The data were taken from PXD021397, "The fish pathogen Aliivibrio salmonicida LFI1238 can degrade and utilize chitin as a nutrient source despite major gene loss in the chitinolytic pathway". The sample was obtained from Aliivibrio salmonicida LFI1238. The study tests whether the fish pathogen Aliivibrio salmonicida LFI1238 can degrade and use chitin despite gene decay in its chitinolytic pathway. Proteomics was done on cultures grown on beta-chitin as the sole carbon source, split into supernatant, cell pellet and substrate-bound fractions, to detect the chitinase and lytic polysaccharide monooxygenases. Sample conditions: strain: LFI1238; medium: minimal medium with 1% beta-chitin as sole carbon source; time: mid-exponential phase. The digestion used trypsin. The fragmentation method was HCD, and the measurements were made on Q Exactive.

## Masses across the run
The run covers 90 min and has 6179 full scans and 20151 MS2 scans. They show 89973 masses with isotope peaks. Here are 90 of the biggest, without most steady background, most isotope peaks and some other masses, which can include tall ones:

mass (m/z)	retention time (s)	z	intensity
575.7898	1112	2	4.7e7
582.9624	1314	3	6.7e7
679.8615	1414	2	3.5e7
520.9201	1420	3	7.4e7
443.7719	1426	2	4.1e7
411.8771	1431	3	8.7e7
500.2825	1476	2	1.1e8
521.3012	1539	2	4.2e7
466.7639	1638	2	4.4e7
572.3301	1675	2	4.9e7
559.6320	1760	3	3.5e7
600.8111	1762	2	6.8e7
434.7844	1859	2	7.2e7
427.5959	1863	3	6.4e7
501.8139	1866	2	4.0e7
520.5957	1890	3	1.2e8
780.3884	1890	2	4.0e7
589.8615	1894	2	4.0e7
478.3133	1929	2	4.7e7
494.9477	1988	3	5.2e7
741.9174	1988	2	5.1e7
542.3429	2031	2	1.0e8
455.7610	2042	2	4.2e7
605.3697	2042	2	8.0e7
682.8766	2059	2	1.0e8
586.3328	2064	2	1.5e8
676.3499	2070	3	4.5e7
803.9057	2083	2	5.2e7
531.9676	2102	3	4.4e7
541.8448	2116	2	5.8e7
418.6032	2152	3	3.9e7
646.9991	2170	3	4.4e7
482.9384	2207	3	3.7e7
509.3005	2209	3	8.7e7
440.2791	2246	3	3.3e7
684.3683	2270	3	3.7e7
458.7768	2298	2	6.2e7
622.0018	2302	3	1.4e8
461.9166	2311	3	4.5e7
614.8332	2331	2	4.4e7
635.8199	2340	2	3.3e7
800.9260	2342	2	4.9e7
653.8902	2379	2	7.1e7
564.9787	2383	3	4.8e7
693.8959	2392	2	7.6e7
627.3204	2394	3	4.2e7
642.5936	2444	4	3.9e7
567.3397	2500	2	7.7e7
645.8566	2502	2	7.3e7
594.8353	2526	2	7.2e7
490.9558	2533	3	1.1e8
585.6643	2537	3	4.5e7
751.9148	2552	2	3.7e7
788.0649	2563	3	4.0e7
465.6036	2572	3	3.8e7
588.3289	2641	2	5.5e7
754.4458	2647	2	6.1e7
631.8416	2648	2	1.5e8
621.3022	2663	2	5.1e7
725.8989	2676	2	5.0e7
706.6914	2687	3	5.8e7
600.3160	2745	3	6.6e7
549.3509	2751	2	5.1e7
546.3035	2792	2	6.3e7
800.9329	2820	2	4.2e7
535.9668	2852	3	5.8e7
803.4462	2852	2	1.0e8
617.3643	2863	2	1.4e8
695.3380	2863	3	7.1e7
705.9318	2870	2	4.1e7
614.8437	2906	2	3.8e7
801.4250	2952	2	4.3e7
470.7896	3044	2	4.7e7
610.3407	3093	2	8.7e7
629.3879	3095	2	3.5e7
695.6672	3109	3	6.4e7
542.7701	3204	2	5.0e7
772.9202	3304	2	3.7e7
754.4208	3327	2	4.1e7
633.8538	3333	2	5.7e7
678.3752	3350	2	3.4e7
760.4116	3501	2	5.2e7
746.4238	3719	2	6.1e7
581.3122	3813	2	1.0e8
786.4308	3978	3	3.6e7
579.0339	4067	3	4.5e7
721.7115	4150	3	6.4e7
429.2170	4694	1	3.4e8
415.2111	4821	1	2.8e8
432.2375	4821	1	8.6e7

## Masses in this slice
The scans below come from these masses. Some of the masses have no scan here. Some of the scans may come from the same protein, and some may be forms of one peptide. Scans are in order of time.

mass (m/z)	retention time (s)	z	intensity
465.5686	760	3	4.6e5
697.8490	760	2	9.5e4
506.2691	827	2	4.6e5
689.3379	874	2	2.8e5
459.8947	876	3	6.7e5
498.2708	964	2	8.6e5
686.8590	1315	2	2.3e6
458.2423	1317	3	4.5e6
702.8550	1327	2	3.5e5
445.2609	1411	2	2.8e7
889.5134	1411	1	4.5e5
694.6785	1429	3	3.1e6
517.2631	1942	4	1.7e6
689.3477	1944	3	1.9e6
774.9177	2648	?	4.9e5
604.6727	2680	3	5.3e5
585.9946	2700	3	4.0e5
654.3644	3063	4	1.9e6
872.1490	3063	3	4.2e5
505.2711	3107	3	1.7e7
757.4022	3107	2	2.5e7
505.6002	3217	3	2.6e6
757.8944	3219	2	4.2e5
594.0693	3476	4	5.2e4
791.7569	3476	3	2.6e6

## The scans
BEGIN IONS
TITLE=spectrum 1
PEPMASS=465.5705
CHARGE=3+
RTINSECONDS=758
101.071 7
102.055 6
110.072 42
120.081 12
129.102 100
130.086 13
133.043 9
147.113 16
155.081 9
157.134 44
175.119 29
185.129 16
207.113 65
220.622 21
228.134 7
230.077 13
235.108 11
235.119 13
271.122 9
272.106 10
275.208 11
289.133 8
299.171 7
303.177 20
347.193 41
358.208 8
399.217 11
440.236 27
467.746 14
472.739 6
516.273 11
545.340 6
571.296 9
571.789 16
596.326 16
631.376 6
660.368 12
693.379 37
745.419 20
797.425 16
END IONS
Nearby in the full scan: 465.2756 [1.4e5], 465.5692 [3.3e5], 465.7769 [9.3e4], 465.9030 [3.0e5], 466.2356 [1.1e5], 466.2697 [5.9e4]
Assigned peaks: y(1) +R (175.119); y(3) +GA (303.177); y(4) +H (440.236); y(4)^2 (220.622); y(6) +GV (596.326); y(7) +P (693.379); y(7)^2 (347.193); b(2) +C[+57.0215]K (289.133); b(2)-H2O (271.122); b(2)-NH3 (272.106); a(1) (133.043); immonium H (110.072)
Best candidate: C[+57.0215]KIDNAPGVHGAR 0.98
From: Small ribosomal subunit protein uS4 (rpsD, B6EPU8)

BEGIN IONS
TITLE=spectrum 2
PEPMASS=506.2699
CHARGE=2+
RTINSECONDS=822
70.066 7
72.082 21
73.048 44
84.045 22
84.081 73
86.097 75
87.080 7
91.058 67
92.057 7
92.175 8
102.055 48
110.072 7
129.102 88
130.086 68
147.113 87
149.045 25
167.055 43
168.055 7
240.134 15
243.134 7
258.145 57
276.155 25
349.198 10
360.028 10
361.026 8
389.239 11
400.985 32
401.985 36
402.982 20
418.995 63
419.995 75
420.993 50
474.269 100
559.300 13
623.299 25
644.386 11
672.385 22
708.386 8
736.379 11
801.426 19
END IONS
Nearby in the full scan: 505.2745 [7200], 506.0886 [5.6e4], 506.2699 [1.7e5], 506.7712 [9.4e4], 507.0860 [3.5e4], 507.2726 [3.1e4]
Assigned peaks: y(1) +K (147.113); y(2) +E (276.155); y(3) +L (389.239); y(6) +YGV (708.386); b(5) (623.299); b(6) +L (736.379); y(1)-H2O (129.102); y(1)-NH3 (130.086); y(2)-H2O (258.145); b(5)-CH4SO (559.300); b(6)-CH4SO (672.385); b(7)-CH4SO (801.426); precursor-CH4SO^2 (474.269); immonium V (72.082); immonium E-H2O (84.045); immonium K-NH3 (84.081); immonium L/I (86.097); immonium E (102.055)
Best candidate: RM[+15.9949]YGVLEK 0.99
From: Small ribosomal subunit protein uS4 (rpsD, B6EPU8)

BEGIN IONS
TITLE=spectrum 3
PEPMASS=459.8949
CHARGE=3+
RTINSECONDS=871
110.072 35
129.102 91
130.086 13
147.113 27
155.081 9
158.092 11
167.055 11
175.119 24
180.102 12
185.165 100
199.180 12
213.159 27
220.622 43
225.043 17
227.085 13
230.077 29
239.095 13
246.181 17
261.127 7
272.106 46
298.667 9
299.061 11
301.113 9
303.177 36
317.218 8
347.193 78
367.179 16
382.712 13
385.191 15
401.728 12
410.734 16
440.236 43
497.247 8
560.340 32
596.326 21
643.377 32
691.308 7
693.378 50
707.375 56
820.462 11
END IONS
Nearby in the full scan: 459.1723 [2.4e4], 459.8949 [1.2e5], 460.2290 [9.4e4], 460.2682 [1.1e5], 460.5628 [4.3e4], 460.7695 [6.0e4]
Against scan 1, the neutral mass is about 17.03 Da lighter. Recurring here: that scan's y(1), y(3), y(4), y(4)^2, y(6), y(7) and y(7)^2. Moved by the same mass: scan 1's b(2) to 272.106.
Assigned peaks: y(1) +R (175.119); y(3) +GA (303.177); y(4) +H (440.236); y(4)^2 (220.622); y(6) +GV (596.326); y(6)^2 (298.667); y(7) +P (693.378); y(7)^2 (347.193); y(8)^2 +A (382.712); y(10)^2 +DN (497.247); b(2) +C[+39.9949]K (272.106); b(3) +I (385.191); y(1)-NH3 (158.092); b(3)-H2O (367.179); internal PG (155.081); internal DN (230.077); internal DNA (301.113); immonium H (110.072)
Best candidate: C[+39.9949]KIDNAPGVHGAR 0.75; or none of these 0.25
From: Small ribosomal subunit protein uS4 (rpsD, B6EPU8), if the peptide is right

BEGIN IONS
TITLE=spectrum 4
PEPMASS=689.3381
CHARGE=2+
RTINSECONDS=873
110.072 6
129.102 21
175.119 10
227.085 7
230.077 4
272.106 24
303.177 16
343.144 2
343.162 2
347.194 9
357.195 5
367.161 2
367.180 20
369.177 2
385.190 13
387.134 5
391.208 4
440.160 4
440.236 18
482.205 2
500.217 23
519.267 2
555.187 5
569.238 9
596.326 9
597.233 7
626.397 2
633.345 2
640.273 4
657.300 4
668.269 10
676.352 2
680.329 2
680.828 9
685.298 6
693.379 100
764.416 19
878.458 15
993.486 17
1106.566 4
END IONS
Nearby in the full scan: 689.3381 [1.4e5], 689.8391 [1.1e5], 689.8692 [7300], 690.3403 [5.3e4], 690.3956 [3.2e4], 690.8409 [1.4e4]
Against scan 1, this peptide measures about 17.03 Da lighter. The peaks in common include scan 1's y(1), y(3), y(4), y(6), y(7) and y(7)^2. Moved by the same mass: that scan's b(2) to 272.106.
Assigned peaks: y(1) +R (175.119); y(3) +GA (303.177); y(4) +H (440.236); y(6) +GV (596.326); y(7) +P (693.379); y(7)^2 (347.194); y(8) +A (764.416); y(9) +N (878.458); y(10) +D (993.486); y(11) +I (1106.566); b(2) +C[+39.9949]K (272.106); b(3) +I (385.190); b(4) +D (500.217); b(6) +NA (685.298); y(7)-NH3 (676.352); b(3)-H2O (367.180); b(4)-H2O (482.205); b(5)-NH3 (597.233); b(6)-NH3 (668.269); a(3) (357.195); a(6) (657.300); precursor-H2O^2 (680.329); precursor-NH3^2 (680.828); internal DN (230.077); internal IDN (343.162); internal PGVH (391.208); internal PGVHGA (519.267); immonium H (110.072)
Best candidate: C[+39.9949]KIDNAPGVHGAR 0.75; or none of these 0.25
From: Small ribosomal subunit protein uS4 (rpsD, B6EPU8), if the peptide is right

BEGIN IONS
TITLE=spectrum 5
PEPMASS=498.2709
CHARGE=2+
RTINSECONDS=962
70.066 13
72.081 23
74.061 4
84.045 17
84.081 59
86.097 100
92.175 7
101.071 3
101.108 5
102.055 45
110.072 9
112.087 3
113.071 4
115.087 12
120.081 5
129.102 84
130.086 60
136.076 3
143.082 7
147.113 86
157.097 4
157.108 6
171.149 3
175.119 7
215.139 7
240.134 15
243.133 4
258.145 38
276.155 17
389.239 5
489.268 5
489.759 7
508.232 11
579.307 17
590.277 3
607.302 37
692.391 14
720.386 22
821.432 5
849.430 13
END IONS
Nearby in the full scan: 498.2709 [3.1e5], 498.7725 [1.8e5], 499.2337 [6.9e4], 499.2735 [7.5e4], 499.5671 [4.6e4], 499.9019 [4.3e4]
Relative to scan 2, this peptide measures about 16.00 Da lighter. The peaks in common include that scan's y(1), y(2) and y(3). Shifted by that mass: that scan's b(5) to 607.302, b(6) to 720.386.
Assigned peaks: y(1) +K (147.113); y(2) +E (276.155); y(3) +L (389.239); b(4) (508.232); b(5) +V (607.302); b(6) +L (720.386); b(7) +E (849.430); y(1)-H2O (129.102); y(1)-NH3 (130.086); y(2)-H2O (258.145); b(5)-NH3 (590.277); a(5) (579.307); a(6) (692.391); a(7) (821.432); precursor-H2O^2 (489.268); precursor-NH3^2 (489.759); internal GV (157.097); internal LE-CO (215.139); internal LE (243.133); immonium V (72.081); immonium E-H2O (84.045); immonium K-NH3 (84.081); immonium L/I (86.097); immonium K (101.108); immonium E (102.055); immonium R-NH3 (112.087); immonium Y (136.076)
Best candidate: RMYGVLEK 0.99
From: Small ribosomal subunit protein uS4 (rpsD, B6EPU8)

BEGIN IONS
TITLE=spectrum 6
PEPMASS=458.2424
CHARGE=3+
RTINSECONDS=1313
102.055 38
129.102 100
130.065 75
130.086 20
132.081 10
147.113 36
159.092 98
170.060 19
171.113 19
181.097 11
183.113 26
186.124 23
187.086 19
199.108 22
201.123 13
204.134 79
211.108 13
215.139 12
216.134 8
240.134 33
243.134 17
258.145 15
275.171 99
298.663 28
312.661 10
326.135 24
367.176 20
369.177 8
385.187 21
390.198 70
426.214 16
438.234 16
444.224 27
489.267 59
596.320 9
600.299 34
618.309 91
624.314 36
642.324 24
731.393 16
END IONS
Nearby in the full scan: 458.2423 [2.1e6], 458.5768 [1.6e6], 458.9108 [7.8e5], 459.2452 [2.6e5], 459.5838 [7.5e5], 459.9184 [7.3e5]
Assigned peaks: y(1) +K (147.113); y(2) +G (204.134); y(3) +A (275.171); y(4) +D (390.198); y(5) +V (489.267); y(6) +E (618.309); y(7) +I (731.393); b(2) +EK (258.145); b(5) +PTW (642.324); y(1)-H2O (129.102); y(1)-NH3 (130.086); y(2)-H2O (186.124); y(6)-H2O (600.299); b(2)-H2O (240.134); b(4)-H2O (438.234); b(5)-H2O (624.314); b(5)-H2O^2 (312.661); a(1) (102.055); internal PT-CO (171.113); internal PT-H2O (181.097); internal PT (199.108); internal IE-CO (215.139); internal IE (243.134); internal PTW-H2O (367.176); internal PTW (385.187); immonium W (159.092)
Best candidate: EKPTWIEVDAGK 0.99
From: Small ribosomal subunit protein uS4 (rpsD, B6EPU8)

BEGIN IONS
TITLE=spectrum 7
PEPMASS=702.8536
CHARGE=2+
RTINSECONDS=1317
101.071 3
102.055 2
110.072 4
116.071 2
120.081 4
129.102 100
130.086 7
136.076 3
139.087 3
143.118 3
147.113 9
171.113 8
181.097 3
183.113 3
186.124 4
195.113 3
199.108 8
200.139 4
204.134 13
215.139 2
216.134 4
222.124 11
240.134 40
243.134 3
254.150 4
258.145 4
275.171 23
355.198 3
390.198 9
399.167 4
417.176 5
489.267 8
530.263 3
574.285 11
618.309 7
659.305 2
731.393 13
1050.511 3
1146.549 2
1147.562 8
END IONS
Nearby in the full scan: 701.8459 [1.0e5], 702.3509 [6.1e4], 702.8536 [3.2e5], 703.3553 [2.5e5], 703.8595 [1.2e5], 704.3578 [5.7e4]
Against scan 6, the neutral mass is about 31.99 Da heavier. Recurring here: that scan's b(2), y(1), y(2), y(3), y(4), y(5), y(6) and y(7).
Assigned peaks: y(1) +K (147.113); y(2) +G (204.134); y(3) +A (275.171); y(4) +D (390.198); y(5) +V (489.267); y(6) +E (618.309); y(7) +I (731.393); y(9) +TW[+31.9898] (1050.511); y(10) +P (1147.562); y(10)^2 (574.285); b(2) +EK (258.145); b(3) +P (355.198); y(1)-H2O (129.102); y(1)-NH3 (130.086); y(2)-H2O (186.124); b(2)-H2O (240.134); a(1) (102.055); internal PT-CO (171.113); internal PT-H2O (181.097); internal PT (199.108); internal IE-CO (215.139); internal IE (243.134); internal PTW[+31.9898]-H2O (399.167); internal PTW[+31.9898] (417.176); internal PTW[+31.9898]I (530.263); internal PTW[+31.9898]IE (659.305)
Best candidate: EKPTW[+31.9898]IEVDAGK 0.90
From: Small ribosomal subunit protein uS4 (rpsD, B6EPU8)

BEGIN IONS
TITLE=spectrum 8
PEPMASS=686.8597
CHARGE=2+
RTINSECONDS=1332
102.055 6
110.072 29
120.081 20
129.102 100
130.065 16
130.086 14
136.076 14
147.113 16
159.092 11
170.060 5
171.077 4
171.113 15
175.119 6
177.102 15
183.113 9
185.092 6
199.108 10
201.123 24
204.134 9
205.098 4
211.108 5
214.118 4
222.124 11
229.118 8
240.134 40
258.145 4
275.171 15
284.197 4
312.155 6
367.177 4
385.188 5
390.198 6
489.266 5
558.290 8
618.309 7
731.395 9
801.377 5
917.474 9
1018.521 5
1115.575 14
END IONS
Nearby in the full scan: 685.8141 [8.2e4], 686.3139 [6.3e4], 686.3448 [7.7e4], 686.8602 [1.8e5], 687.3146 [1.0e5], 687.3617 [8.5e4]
The same neutral mass as scan 6, in a different charge state and at about the same time. Shared peaks include scan 6's b(2), y(1), y(2), y(3), y(4), y(5), y(6) and y(7).
Assigned peaks: y(1) +K (147.113); y(2) +G (204.134); y(3) +A (275.171); y(4) +D (390.198); y(5) +V (489.266); y(6) +E (618.309); y(7) +I (731.395); y(8) +W (917.474); y(9) +T (1018.521); y(10) +P (1115.575); y(10)^2 (558.290); b(2) +EK (258.145); y(1)-H2O (129.102); y(1)-NH3 (130.086); b(2)-H2O (240.134); a(1) (102.055); internal PTW-H2O (367.177); internal PTW (385.188); immonium W (159.092)
Best candidate: EKPTWIEVDAGK 0.99
From: Small ribosomal subunit protein uS4 (rpsD, B6EPU8)

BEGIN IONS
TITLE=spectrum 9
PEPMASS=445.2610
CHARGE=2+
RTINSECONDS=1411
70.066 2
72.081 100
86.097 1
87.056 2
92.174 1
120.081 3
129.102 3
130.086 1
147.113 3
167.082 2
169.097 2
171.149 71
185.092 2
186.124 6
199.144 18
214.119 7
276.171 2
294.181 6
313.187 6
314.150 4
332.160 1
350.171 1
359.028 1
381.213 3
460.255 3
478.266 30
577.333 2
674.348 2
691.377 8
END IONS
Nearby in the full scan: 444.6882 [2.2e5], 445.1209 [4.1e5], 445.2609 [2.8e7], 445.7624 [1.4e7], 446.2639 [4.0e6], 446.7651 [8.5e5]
Assigned peaks: y(1) +K (147.113); y(2) +F (294.181); y(3) +S (381.213); y(4) +P (478.266); y(5) +V (577.333); y(6) +N (691.377); b(2) +VV (199.144); b(3) +N (313.187); y(1)-H2O (129.102); y(1)-NH3 (130.086); y(2)-H2O (276.171); y(4)-H2O (460.255); y(6)-NH3 (674.348); a(2) (171.149); internal PS-H2O (167.082); internal PS (185.092); internal VN-CO (186.124); internal VN (214.119); internal PSF-H2O (314.150); internal PSF (332.160); immonium P (70.066); immonium V (72.081); immonium N (87.056); immonium F (120.081)
Best candidate: VVNVPSFK 0.99
From: Small ribosomal subunit protein uS4 (rpsD, B6EPU8)

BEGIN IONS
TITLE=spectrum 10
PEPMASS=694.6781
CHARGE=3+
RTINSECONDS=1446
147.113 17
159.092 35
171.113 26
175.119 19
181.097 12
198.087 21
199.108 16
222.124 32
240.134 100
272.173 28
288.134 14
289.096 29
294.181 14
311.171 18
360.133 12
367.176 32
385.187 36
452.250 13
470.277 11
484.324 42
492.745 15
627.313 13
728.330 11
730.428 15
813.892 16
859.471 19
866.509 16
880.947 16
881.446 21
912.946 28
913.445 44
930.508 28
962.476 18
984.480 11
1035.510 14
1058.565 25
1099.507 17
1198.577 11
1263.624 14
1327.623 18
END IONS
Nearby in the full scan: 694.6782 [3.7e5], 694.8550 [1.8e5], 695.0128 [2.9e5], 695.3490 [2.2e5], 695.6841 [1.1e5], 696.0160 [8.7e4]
Compared with scan 6, this peptide measures about 709.31 Da heavier. Shared peaks include that scan's y(1). Shifted by that mass: scan 6's y(2) to 913.445 (y(8) here), y(3) to 984.480 (y(9) here), y(4) to 1099.507 (y(10) here), y(5) to 1198.577 (y(11) here), y(6) to 1327.623 (y(12) here).
Assigned peaks: y(1) +K (147.113); y(2) +F (294.181); y(4) +GT (452.250); y(6) +M[+15.9949]E (728.330); y(8) +GK (913.445); y(9) +A (984.480); y(9)^2 (492.745); y(10) +D (1099.507); y(11) +V (1198.577); y(12) +E (1327.623); y(14)^2 +WI (813.892); y(16)^2 +PT (912.946); y(10)-CH4SO (1035.510); y(12)-CH4SO (1263.624); y(16)-CH4SO^2 (880.947); b(2)-H2O (240.134); internal PTW-H2O (367.176); internal PTW (385.187); internal PTWIE (627.313); immonium W (159.092); y(16)-CH4SO^2 isotope (881.446)
Best candidate: EKPTWIEVDAGKM[+15.9949]EGTFK 0.99
From: Small ribosomal subunit protein uS4 (rpsD, B6EPU8)

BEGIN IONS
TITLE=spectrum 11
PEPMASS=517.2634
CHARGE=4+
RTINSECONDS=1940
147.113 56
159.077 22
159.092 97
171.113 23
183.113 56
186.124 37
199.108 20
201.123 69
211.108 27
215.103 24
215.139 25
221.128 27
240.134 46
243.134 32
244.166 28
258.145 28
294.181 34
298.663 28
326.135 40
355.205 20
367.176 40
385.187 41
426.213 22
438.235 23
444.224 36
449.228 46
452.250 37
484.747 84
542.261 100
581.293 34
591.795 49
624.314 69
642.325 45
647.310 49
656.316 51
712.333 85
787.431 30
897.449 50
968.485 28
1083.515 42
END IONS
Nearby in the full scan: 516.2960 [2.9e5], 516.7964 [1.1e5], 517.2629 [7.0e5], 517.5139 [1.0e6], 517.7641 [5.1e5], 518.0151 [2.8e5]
Against scan 10, the neutral mass is about 15.99 Da lighter. The peaks in common include that scan's y(1), y(2) and y(4). Moved by the same mass, divided by the ion's charge: that scan's y(6) to 712.333, y(8) to 897.449, y(9) to 968.485, y(9)^2 to 484.747, y(10) to 1083.515.
Assigned peaks: y(1) +K (147.113); y(2) +F (294.181); y(4) +GT (452.250); y(5) +E (581.293); y(6) +M (712.333); y(8) +GK (897.449); y(8)^2 (449.228); y(9) +A (968.485); y(9)^2 (484.747); y(10) +D (1083.515); y(10)^2 (542.261); y(11)^2 +V (591.795); y(12)^2 +E (656.316); b(2) +EK (258.145); b(5) +PTW (642.325); y(12)-H2O^2 (647.310); b(2)-H2O (240.134); b(4)-H2O (438.235); b(5)-H2O (624.314); internal GT (159.077); internal PT-CO (171.113); internal GK (186.124); internal PT (199.108); internal VD (215.103); internal IE-CO (215.139); internal IE (243.134); internal PTW-H2O (367.176); internal PTW (385.187); immonium W (159.092)
Best candidate: EKPTWIEVDAGKMEGTFK 0.99
From: Small ribosomal subunit protein uS4 (rpsD, B6EPU8)

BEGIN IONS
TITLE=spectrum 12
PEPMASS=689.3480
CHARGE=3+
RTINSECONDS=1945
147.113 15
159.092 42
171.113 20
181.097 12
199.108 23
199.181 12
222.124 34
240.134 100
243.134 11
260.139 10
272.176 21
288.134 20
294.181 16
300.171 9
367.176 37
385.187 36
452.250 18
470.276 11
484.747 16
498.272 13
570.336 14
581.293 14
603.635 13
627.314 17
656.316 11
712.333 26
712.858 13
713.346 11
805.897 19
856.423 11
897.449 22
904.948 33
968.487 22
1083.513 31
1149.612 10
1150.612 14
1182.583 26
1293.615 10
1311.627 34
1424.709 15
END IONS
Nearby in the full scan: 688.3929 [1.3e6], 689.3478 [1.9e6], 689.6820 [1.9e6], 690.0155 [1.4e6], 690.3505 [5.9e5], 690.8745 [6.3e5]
Same neutral mass as scan 11, in a different charge state and at about the same time. The peaks in common include that scan's y(4), y(5), y(6), y(8), y(9), y(9)^2, y(10) and y(12)^2.
Assigned peaks: y(1) +K (147.113); y(2) +F (294.181); y(4) +GT (452.250); y(5) +E (581.293); y(6) +M (712.333); y(8) +GK (897.449); y(9) +A (968.487); y(9)^2 (484.747); y(10) +D (1083.513); y(11) +V (1182.583); y(12) +E (1311.627); y(12)^2 (656.316); y(13) +I (1424.709); y(13)^2 (712.858); y(14)^2 +W (805.897); y(15)^2 +T (856.423); y(16)^2 +P (904.948); y(16)^3 (603.635); y(12)-H2O (1293.615); b(2)-H2O (240.134); internal PT-CO (171.113); internal PT-H2O (181.097); internal PT (199.108); internal IE (243.134); internal TW-CO (260.139); internal WI-CO (272.176); internal TW (288.134); internal WI (300.171); internal PTW-H2O (367.176); internal PTW (385.187); internal PTWI (498.272); internal PTWIE (627.314); immonium W (159.092)
Best candidate: EKPTWIEVDAGKMEGTFK 0.99
From: Small ribosomal subunit protein uS4 (rpsD, B6EPU8)

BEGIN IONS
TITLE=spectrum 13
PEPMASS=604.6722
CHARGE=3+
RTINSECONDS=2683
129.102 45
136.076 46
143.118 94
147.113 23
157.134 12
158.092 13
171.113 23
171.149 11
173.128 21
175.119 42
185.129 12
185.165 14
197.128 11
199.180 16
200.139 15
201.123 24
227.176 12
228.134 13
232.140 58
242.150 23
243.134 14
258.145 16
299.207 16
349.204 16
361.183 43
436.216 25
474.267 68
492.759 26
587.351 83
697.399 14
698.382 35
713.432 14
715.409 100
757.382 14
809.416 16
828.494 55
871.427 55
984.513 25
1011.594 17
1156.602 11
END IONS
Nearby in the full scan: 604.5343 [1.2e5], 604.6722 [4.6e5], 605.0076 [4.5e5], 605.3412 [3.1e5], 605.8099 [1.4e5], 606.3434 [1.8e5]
Assigned peaks: y(1) +R (175.119); y(2) +G (232.140); y(3) +E (361.183); y(4) +L (474.267); y(5) +L (587.351); y(6) +Q (715.409); y(7) +L (828.494); b(1) +[+57.0215]-I (171.113); b(2) +K (299.207); b(7) (757.382); b(8) +N (871.427); b(8)^2 (436.216); b(9) +L (984.513); b(9)^2 (492.759); y(1)-NH3 (158.092); y(6)-H2O (697.399); y(6)-NH3 (698.382); y(6)-H2O^2 (349.204); a(1) (143.118); internal LL-CO (199.180); internal NL-CO (200.139); internal LL (227.176); internal NL (228.134); internal LQ (242.150); internal LE (243.134)
Best candidate: [+57.0215]-IKGNTGENLLQLLEGR 0.50; or IK[+57.0215]GNTGENLLQLLEGR 0.30; or none of these 0.20
Same sequence; the site is what is uncertain.
From: Small ribosomal subunit protein uS4 (rpsD, B6EPU8)

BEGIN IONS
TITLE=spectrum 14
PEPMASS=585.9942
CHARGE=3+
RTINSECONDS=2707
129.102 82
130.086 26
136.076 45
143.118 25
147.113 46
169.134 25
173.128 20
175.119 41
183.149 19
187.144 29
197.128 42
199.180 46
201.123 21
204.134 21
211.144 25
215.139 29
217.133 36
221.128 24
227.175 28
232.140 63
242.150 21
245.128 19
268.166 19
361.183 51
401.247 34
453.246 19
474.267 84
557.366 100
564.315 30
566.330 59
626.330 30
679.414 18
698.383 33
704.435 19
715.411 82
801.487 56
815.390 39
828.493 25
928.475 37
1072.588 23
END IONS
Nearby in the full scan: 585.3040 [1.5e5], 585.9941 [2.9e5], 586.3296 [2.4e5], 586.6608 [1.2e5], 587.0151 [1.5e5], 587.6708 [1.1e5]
Assigned peaks: y(1) +R (175.119); y(2) +G (232.140); y(3) +E (361.183); y(4) +L (474.267); y(6) +QL (715.411); y(7) +L (828.493); b(8) (815.390); b(9) +L (928.475)
Best candidate: IKGNTGEN[+0.9840]LLQLLEGR 0.55; or IKGN[+0.9840]TGENLLQLLEGR 0.30; or none of these 0.15
Same sequence; the site is what is uncertain.
From: Small ribosomal subunit protein uS4 (rpsD, B6EPU8)

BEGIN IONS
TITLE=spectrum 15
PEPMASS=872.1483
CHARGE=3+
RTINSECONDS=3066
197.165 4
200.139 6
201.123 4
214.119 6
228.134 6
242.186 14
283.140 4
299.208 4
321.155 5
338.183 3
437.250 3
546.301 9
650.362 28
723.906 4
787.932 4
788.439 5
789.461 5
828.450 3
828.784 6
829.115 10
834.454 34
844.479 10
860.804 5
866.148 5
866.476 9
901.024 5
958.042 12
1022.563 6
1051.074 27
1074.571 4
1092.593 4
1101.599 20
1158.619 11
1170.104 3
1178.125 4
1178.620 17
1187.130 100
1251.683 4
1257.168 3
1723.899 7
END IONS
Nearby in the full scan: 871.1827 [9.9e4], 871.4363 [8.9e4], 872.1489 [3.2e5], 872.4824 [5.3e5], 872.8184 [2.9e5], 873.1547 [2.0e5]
Assigned peaks: y(2) +YR (338.183); y(3) +V (437.250); y(5) +NV (650.362); y(9)^2 (546.301); y(12)^2 +LLE (723.906); y(13)^2 +Q (787.932); y(14)^2 +L (844.479); y(15)^2 +L (901.024); y(16)^2 +N (958.042); y(17)^2 +E (1022.563); y(18)^2 +G (1051.074); y(19)^2 +T (1101.599); y(20)^2 +N (1158.619); y(21)^2 +G (1187.130); y(22)^3 +K (834.454); b(2) +IK (242.186); b(3) +G (299.208); y(2)-NH3 (321.155); y(9)-NH3 (1074.571); y(19)-H2O^2 (1092.593); y(21)-H2O^2 (1178.125); y(21)-NH3^2 (1178.620); precursor-H2O^3 (866.148); precursor-NH3^3 (866.476); internal NL-CO (200.139); internal NV (214.119); internal NL (228.134); y(13)^2 isotope (788.439)
Best candidate: IKGNTGENLLQLLEGRLDNVVYR 0.99
From: Small ribosomal subunit protein uS4 (rpsD, B6EPU8)

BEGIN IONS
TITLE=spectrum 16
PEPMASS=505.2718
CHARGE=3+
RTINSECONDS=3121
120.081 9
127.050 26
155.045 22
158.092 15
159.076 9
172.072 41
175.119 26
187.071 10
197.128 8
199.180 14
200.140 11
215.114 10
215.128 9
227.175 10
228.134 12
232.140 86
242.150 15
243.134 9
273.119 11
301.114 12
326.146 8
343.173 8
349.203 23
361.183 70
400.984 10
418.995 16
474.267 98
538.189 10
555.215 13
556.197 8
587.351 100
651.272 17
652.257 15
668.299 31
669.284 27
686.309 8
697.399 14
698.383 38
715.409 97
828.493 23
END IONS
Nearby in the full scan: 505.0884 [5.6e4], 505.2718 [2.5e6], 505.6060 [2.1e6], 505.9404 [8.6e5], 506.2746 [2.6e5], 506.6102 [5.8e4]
Assigned peaks: y(1) +R (175.119); y(2) +G (232.140); y(3) +E (361.183); y(4) +L (474.267); y(5) +L (587.351); y(6) +Q (715.409); y(7) +L (828.493); b(2) +GN (172.072); b(3) +T (273.119); b(7) (686.309); y(1)-NH3 (158.092); y(2)-NH3 (215.114); y(3)-H2O (343.173); y(6)-H2O (697.399); y(6)-NH3 (698.383); y(6)-H2O^2 (349.203); b(2)-NH3 (155.045); b(6)-H2O (555.215); b(6)-NH3 (556.197); b(7)-H2O (668.299); b(7)-NH3 (669.284); internal TG (159.076); internal GE (187.071); internal LL-CO (199.180); internal NL-CO (200.140); internal LL (227.175); internal NL (228.134); internal LQ (242.150); internal LE (243.134); internal GEN (301.114)
Best candidate: GNTGENLLQLLEGR 0.99
From: Small ribosomal subunit protein uS4 (rpsD, B6EPU8)

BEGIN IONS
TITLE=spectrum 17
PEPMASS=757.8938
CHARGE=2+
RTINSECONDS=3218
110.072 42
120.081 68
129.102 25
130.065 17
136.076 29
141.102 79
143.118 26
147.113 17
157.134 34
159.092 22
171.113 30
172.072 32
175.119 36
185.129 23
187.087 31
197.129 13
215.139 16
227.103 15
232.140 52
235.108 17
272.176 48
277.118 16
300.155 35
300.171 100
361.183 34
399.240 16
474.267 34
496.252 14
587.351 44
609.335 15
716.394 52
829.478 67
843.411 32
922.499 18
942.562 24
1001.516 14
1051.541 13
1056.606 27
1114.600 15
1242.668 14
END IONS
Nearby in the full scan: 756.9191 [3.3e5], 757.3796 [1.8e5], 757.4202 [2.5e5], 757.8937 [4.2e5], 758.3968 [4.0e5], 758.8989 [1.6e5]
Relative to scan 16, this peptide measures about 0.98 Da heavier. Shared peaks include that scan's b(2), y(1), y(2), y(3), y(4) and y(5). Shifted by that mass: that scan's y(6) to 716.394, y(7) to 829.478.
Assigned peaks: y(1) +R (175.119); y(2) +G (232.140); y(3) +E (361.183); y(4) +L (474.267); y(5) +L (587.351); y(6) +Q[+0.9840] (716.394); y(7) +L (829.478); y(8) +L (942.562); y(9) +N (1056.606); y(11) +GE (1242.668); b(2) +GN (172.072); internal LEG (300.155)
Best candidate: GNTGENLLQ[+0.9840]LLEGR 0.99
From: Small ribosomal subunit protein uS4 (rpsD, B6EPU8)

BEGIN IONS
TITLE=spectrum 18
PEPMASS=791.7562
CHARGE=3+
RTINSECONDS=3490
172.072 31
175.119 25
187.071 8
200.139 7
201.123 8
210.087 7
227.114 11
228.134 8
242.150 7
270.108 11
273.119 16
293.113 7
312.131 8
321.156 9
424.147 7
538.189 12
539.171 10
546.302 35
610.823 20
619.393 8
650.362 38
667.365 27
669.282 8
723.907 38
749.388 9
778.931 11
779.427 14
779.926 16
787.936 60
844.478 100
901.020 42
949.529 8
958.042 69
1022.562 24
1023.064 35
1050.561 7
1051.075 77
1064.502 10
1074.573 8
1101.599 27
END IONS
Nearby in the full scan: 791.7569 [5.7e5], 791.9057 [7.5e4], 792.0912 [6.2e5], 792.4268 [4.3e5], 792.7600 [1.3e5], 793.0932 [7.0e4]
Relative to scan 15, the neutral mass is about 241.18 Da lighter. The peaks in common include that scan's y(12)^2, y(13)^2, y(14)^2, y(15)^2, y(16)^2, y(17)^2, y(18)^2 and y(19)^2.
Assigned peaks: y(1) +R (175.119); y(5) (650.362); y(9)^2 (546.302); y(10)^2 +E (610.823); y(11)^2 +L (667.365); y(12)^2 +L (723.907); y(13)^2 +Q (787.936); y(14)^2 +L (844.478); y(15)^2 +L (901.020); y(16)^2 +N (958.042); y(17)^2 +E (1022.562); y(18)^2 +G (1051.075); y(19)^2 +T (1101.599); b(2) +GN (172.072); b(3) +T (273.119); y(2)-NH3 (321.156); y(9)-NH3 (1074.573); y(13)-H2O^2 (778.931); y(13)-NH3^2 (779.427); y(16)-NH3^2 (949.529); b(4)-H2O (312.131); b(7)-NH3 (669.282); internal GE (187.071); internal NL-CO (200.139); internal NL (228.134); internal LQ (242.150); y(13)-NH3^2 isotope (779.926); y(17)^2 isotope (1023.064)
Best candidate: GNTGENLLQLLEGRLDNVVYR 0.99
From: Small ribosomal subunit protein uS4 (rpsD, B6EPU8)

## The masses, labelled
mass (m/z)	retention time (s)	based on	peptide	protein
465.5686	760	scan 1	C[+57.0215]KIDNAPGVHGAR	rpsD
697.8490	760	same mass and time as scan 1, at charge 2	C[+57.0215]KIDNAPGVHGAR	rpsD
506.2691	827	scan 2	RM[+15.9949]YGVLEK	rpsD
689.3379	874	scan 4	C[+39.9949]KIDNAPGVHGAR (uncertain)	rpsD, if the peptide is right
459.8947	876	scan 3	C[+39.9949]KIDNAPGVHGAR (uncertain)	rpsD, if the peptide is right
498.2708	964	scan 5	RMYGVLEK	rpsD
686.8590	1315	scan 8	EKPTWIEVDAGK	rpsD
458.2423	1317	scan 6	EKPTWIEVDAGK	rpsD
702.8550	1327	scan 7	EKPTW[+31.9898]IEVDAGK	rpsD
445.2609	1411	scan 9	VVNVPSFK	rpsD
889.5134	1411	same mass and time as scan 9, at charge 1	VVNVPSFK	rpsD
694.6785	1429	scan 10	EKPTWIEVDAGKM[+15.9949]EGTFK	rpsD
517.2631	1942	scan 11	EKPTWIEVDAGKMEGTFK	rpsD
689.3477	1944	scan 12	EKPTWIEVDAGKMEGTFK	rpsD
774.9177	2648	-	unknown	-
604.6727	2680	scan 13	[+57.0215]-IKGNTGENLLQLLEGR (site uncertain)	rpsD
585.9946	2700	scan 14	IKGNTGEN[+0.9840]LLQLLEGR (site uncertain)	rpsD
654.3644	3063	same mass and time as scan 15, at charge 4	IKGNTGENLLQLLEGRLDNVVYR	rpsD
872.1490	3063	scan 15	IKGNTGENLLQLLEGRLDNVVYR	rpsD
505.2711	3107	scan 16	GNTGENLLQLLEGR	rpsD
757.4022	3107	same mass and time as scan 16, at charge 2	GNTGENLLQLLEGR	rpsD
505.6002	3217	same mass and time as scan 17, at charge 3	GNTGENLLQ[+0.9840]LLEGR	rpsD
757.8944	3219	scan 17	GNTGENLLQ[+0.9840]LLEGR	rpsD
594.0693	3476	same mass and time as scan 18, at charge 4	GNTGENLLQLLEGRLDNVVYR	rpsD
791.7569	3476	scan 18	GNTGENLLQLLEGRLDNVVYR	rpsD

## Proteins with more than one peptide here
- Scans 1, 2, 5, 6, 7, 8, 9, 10, 11, 12, 13, 14, 15, 16, 17 and 18: 9 peptides of Small ribosomal subunit protein uS4 (rpsD, B6EPU8). These scans cover residues 32-44, 63-70, 82-104, 129-136 and 166-183 of its 206 residues. Scans 3 and 4 may belong here too.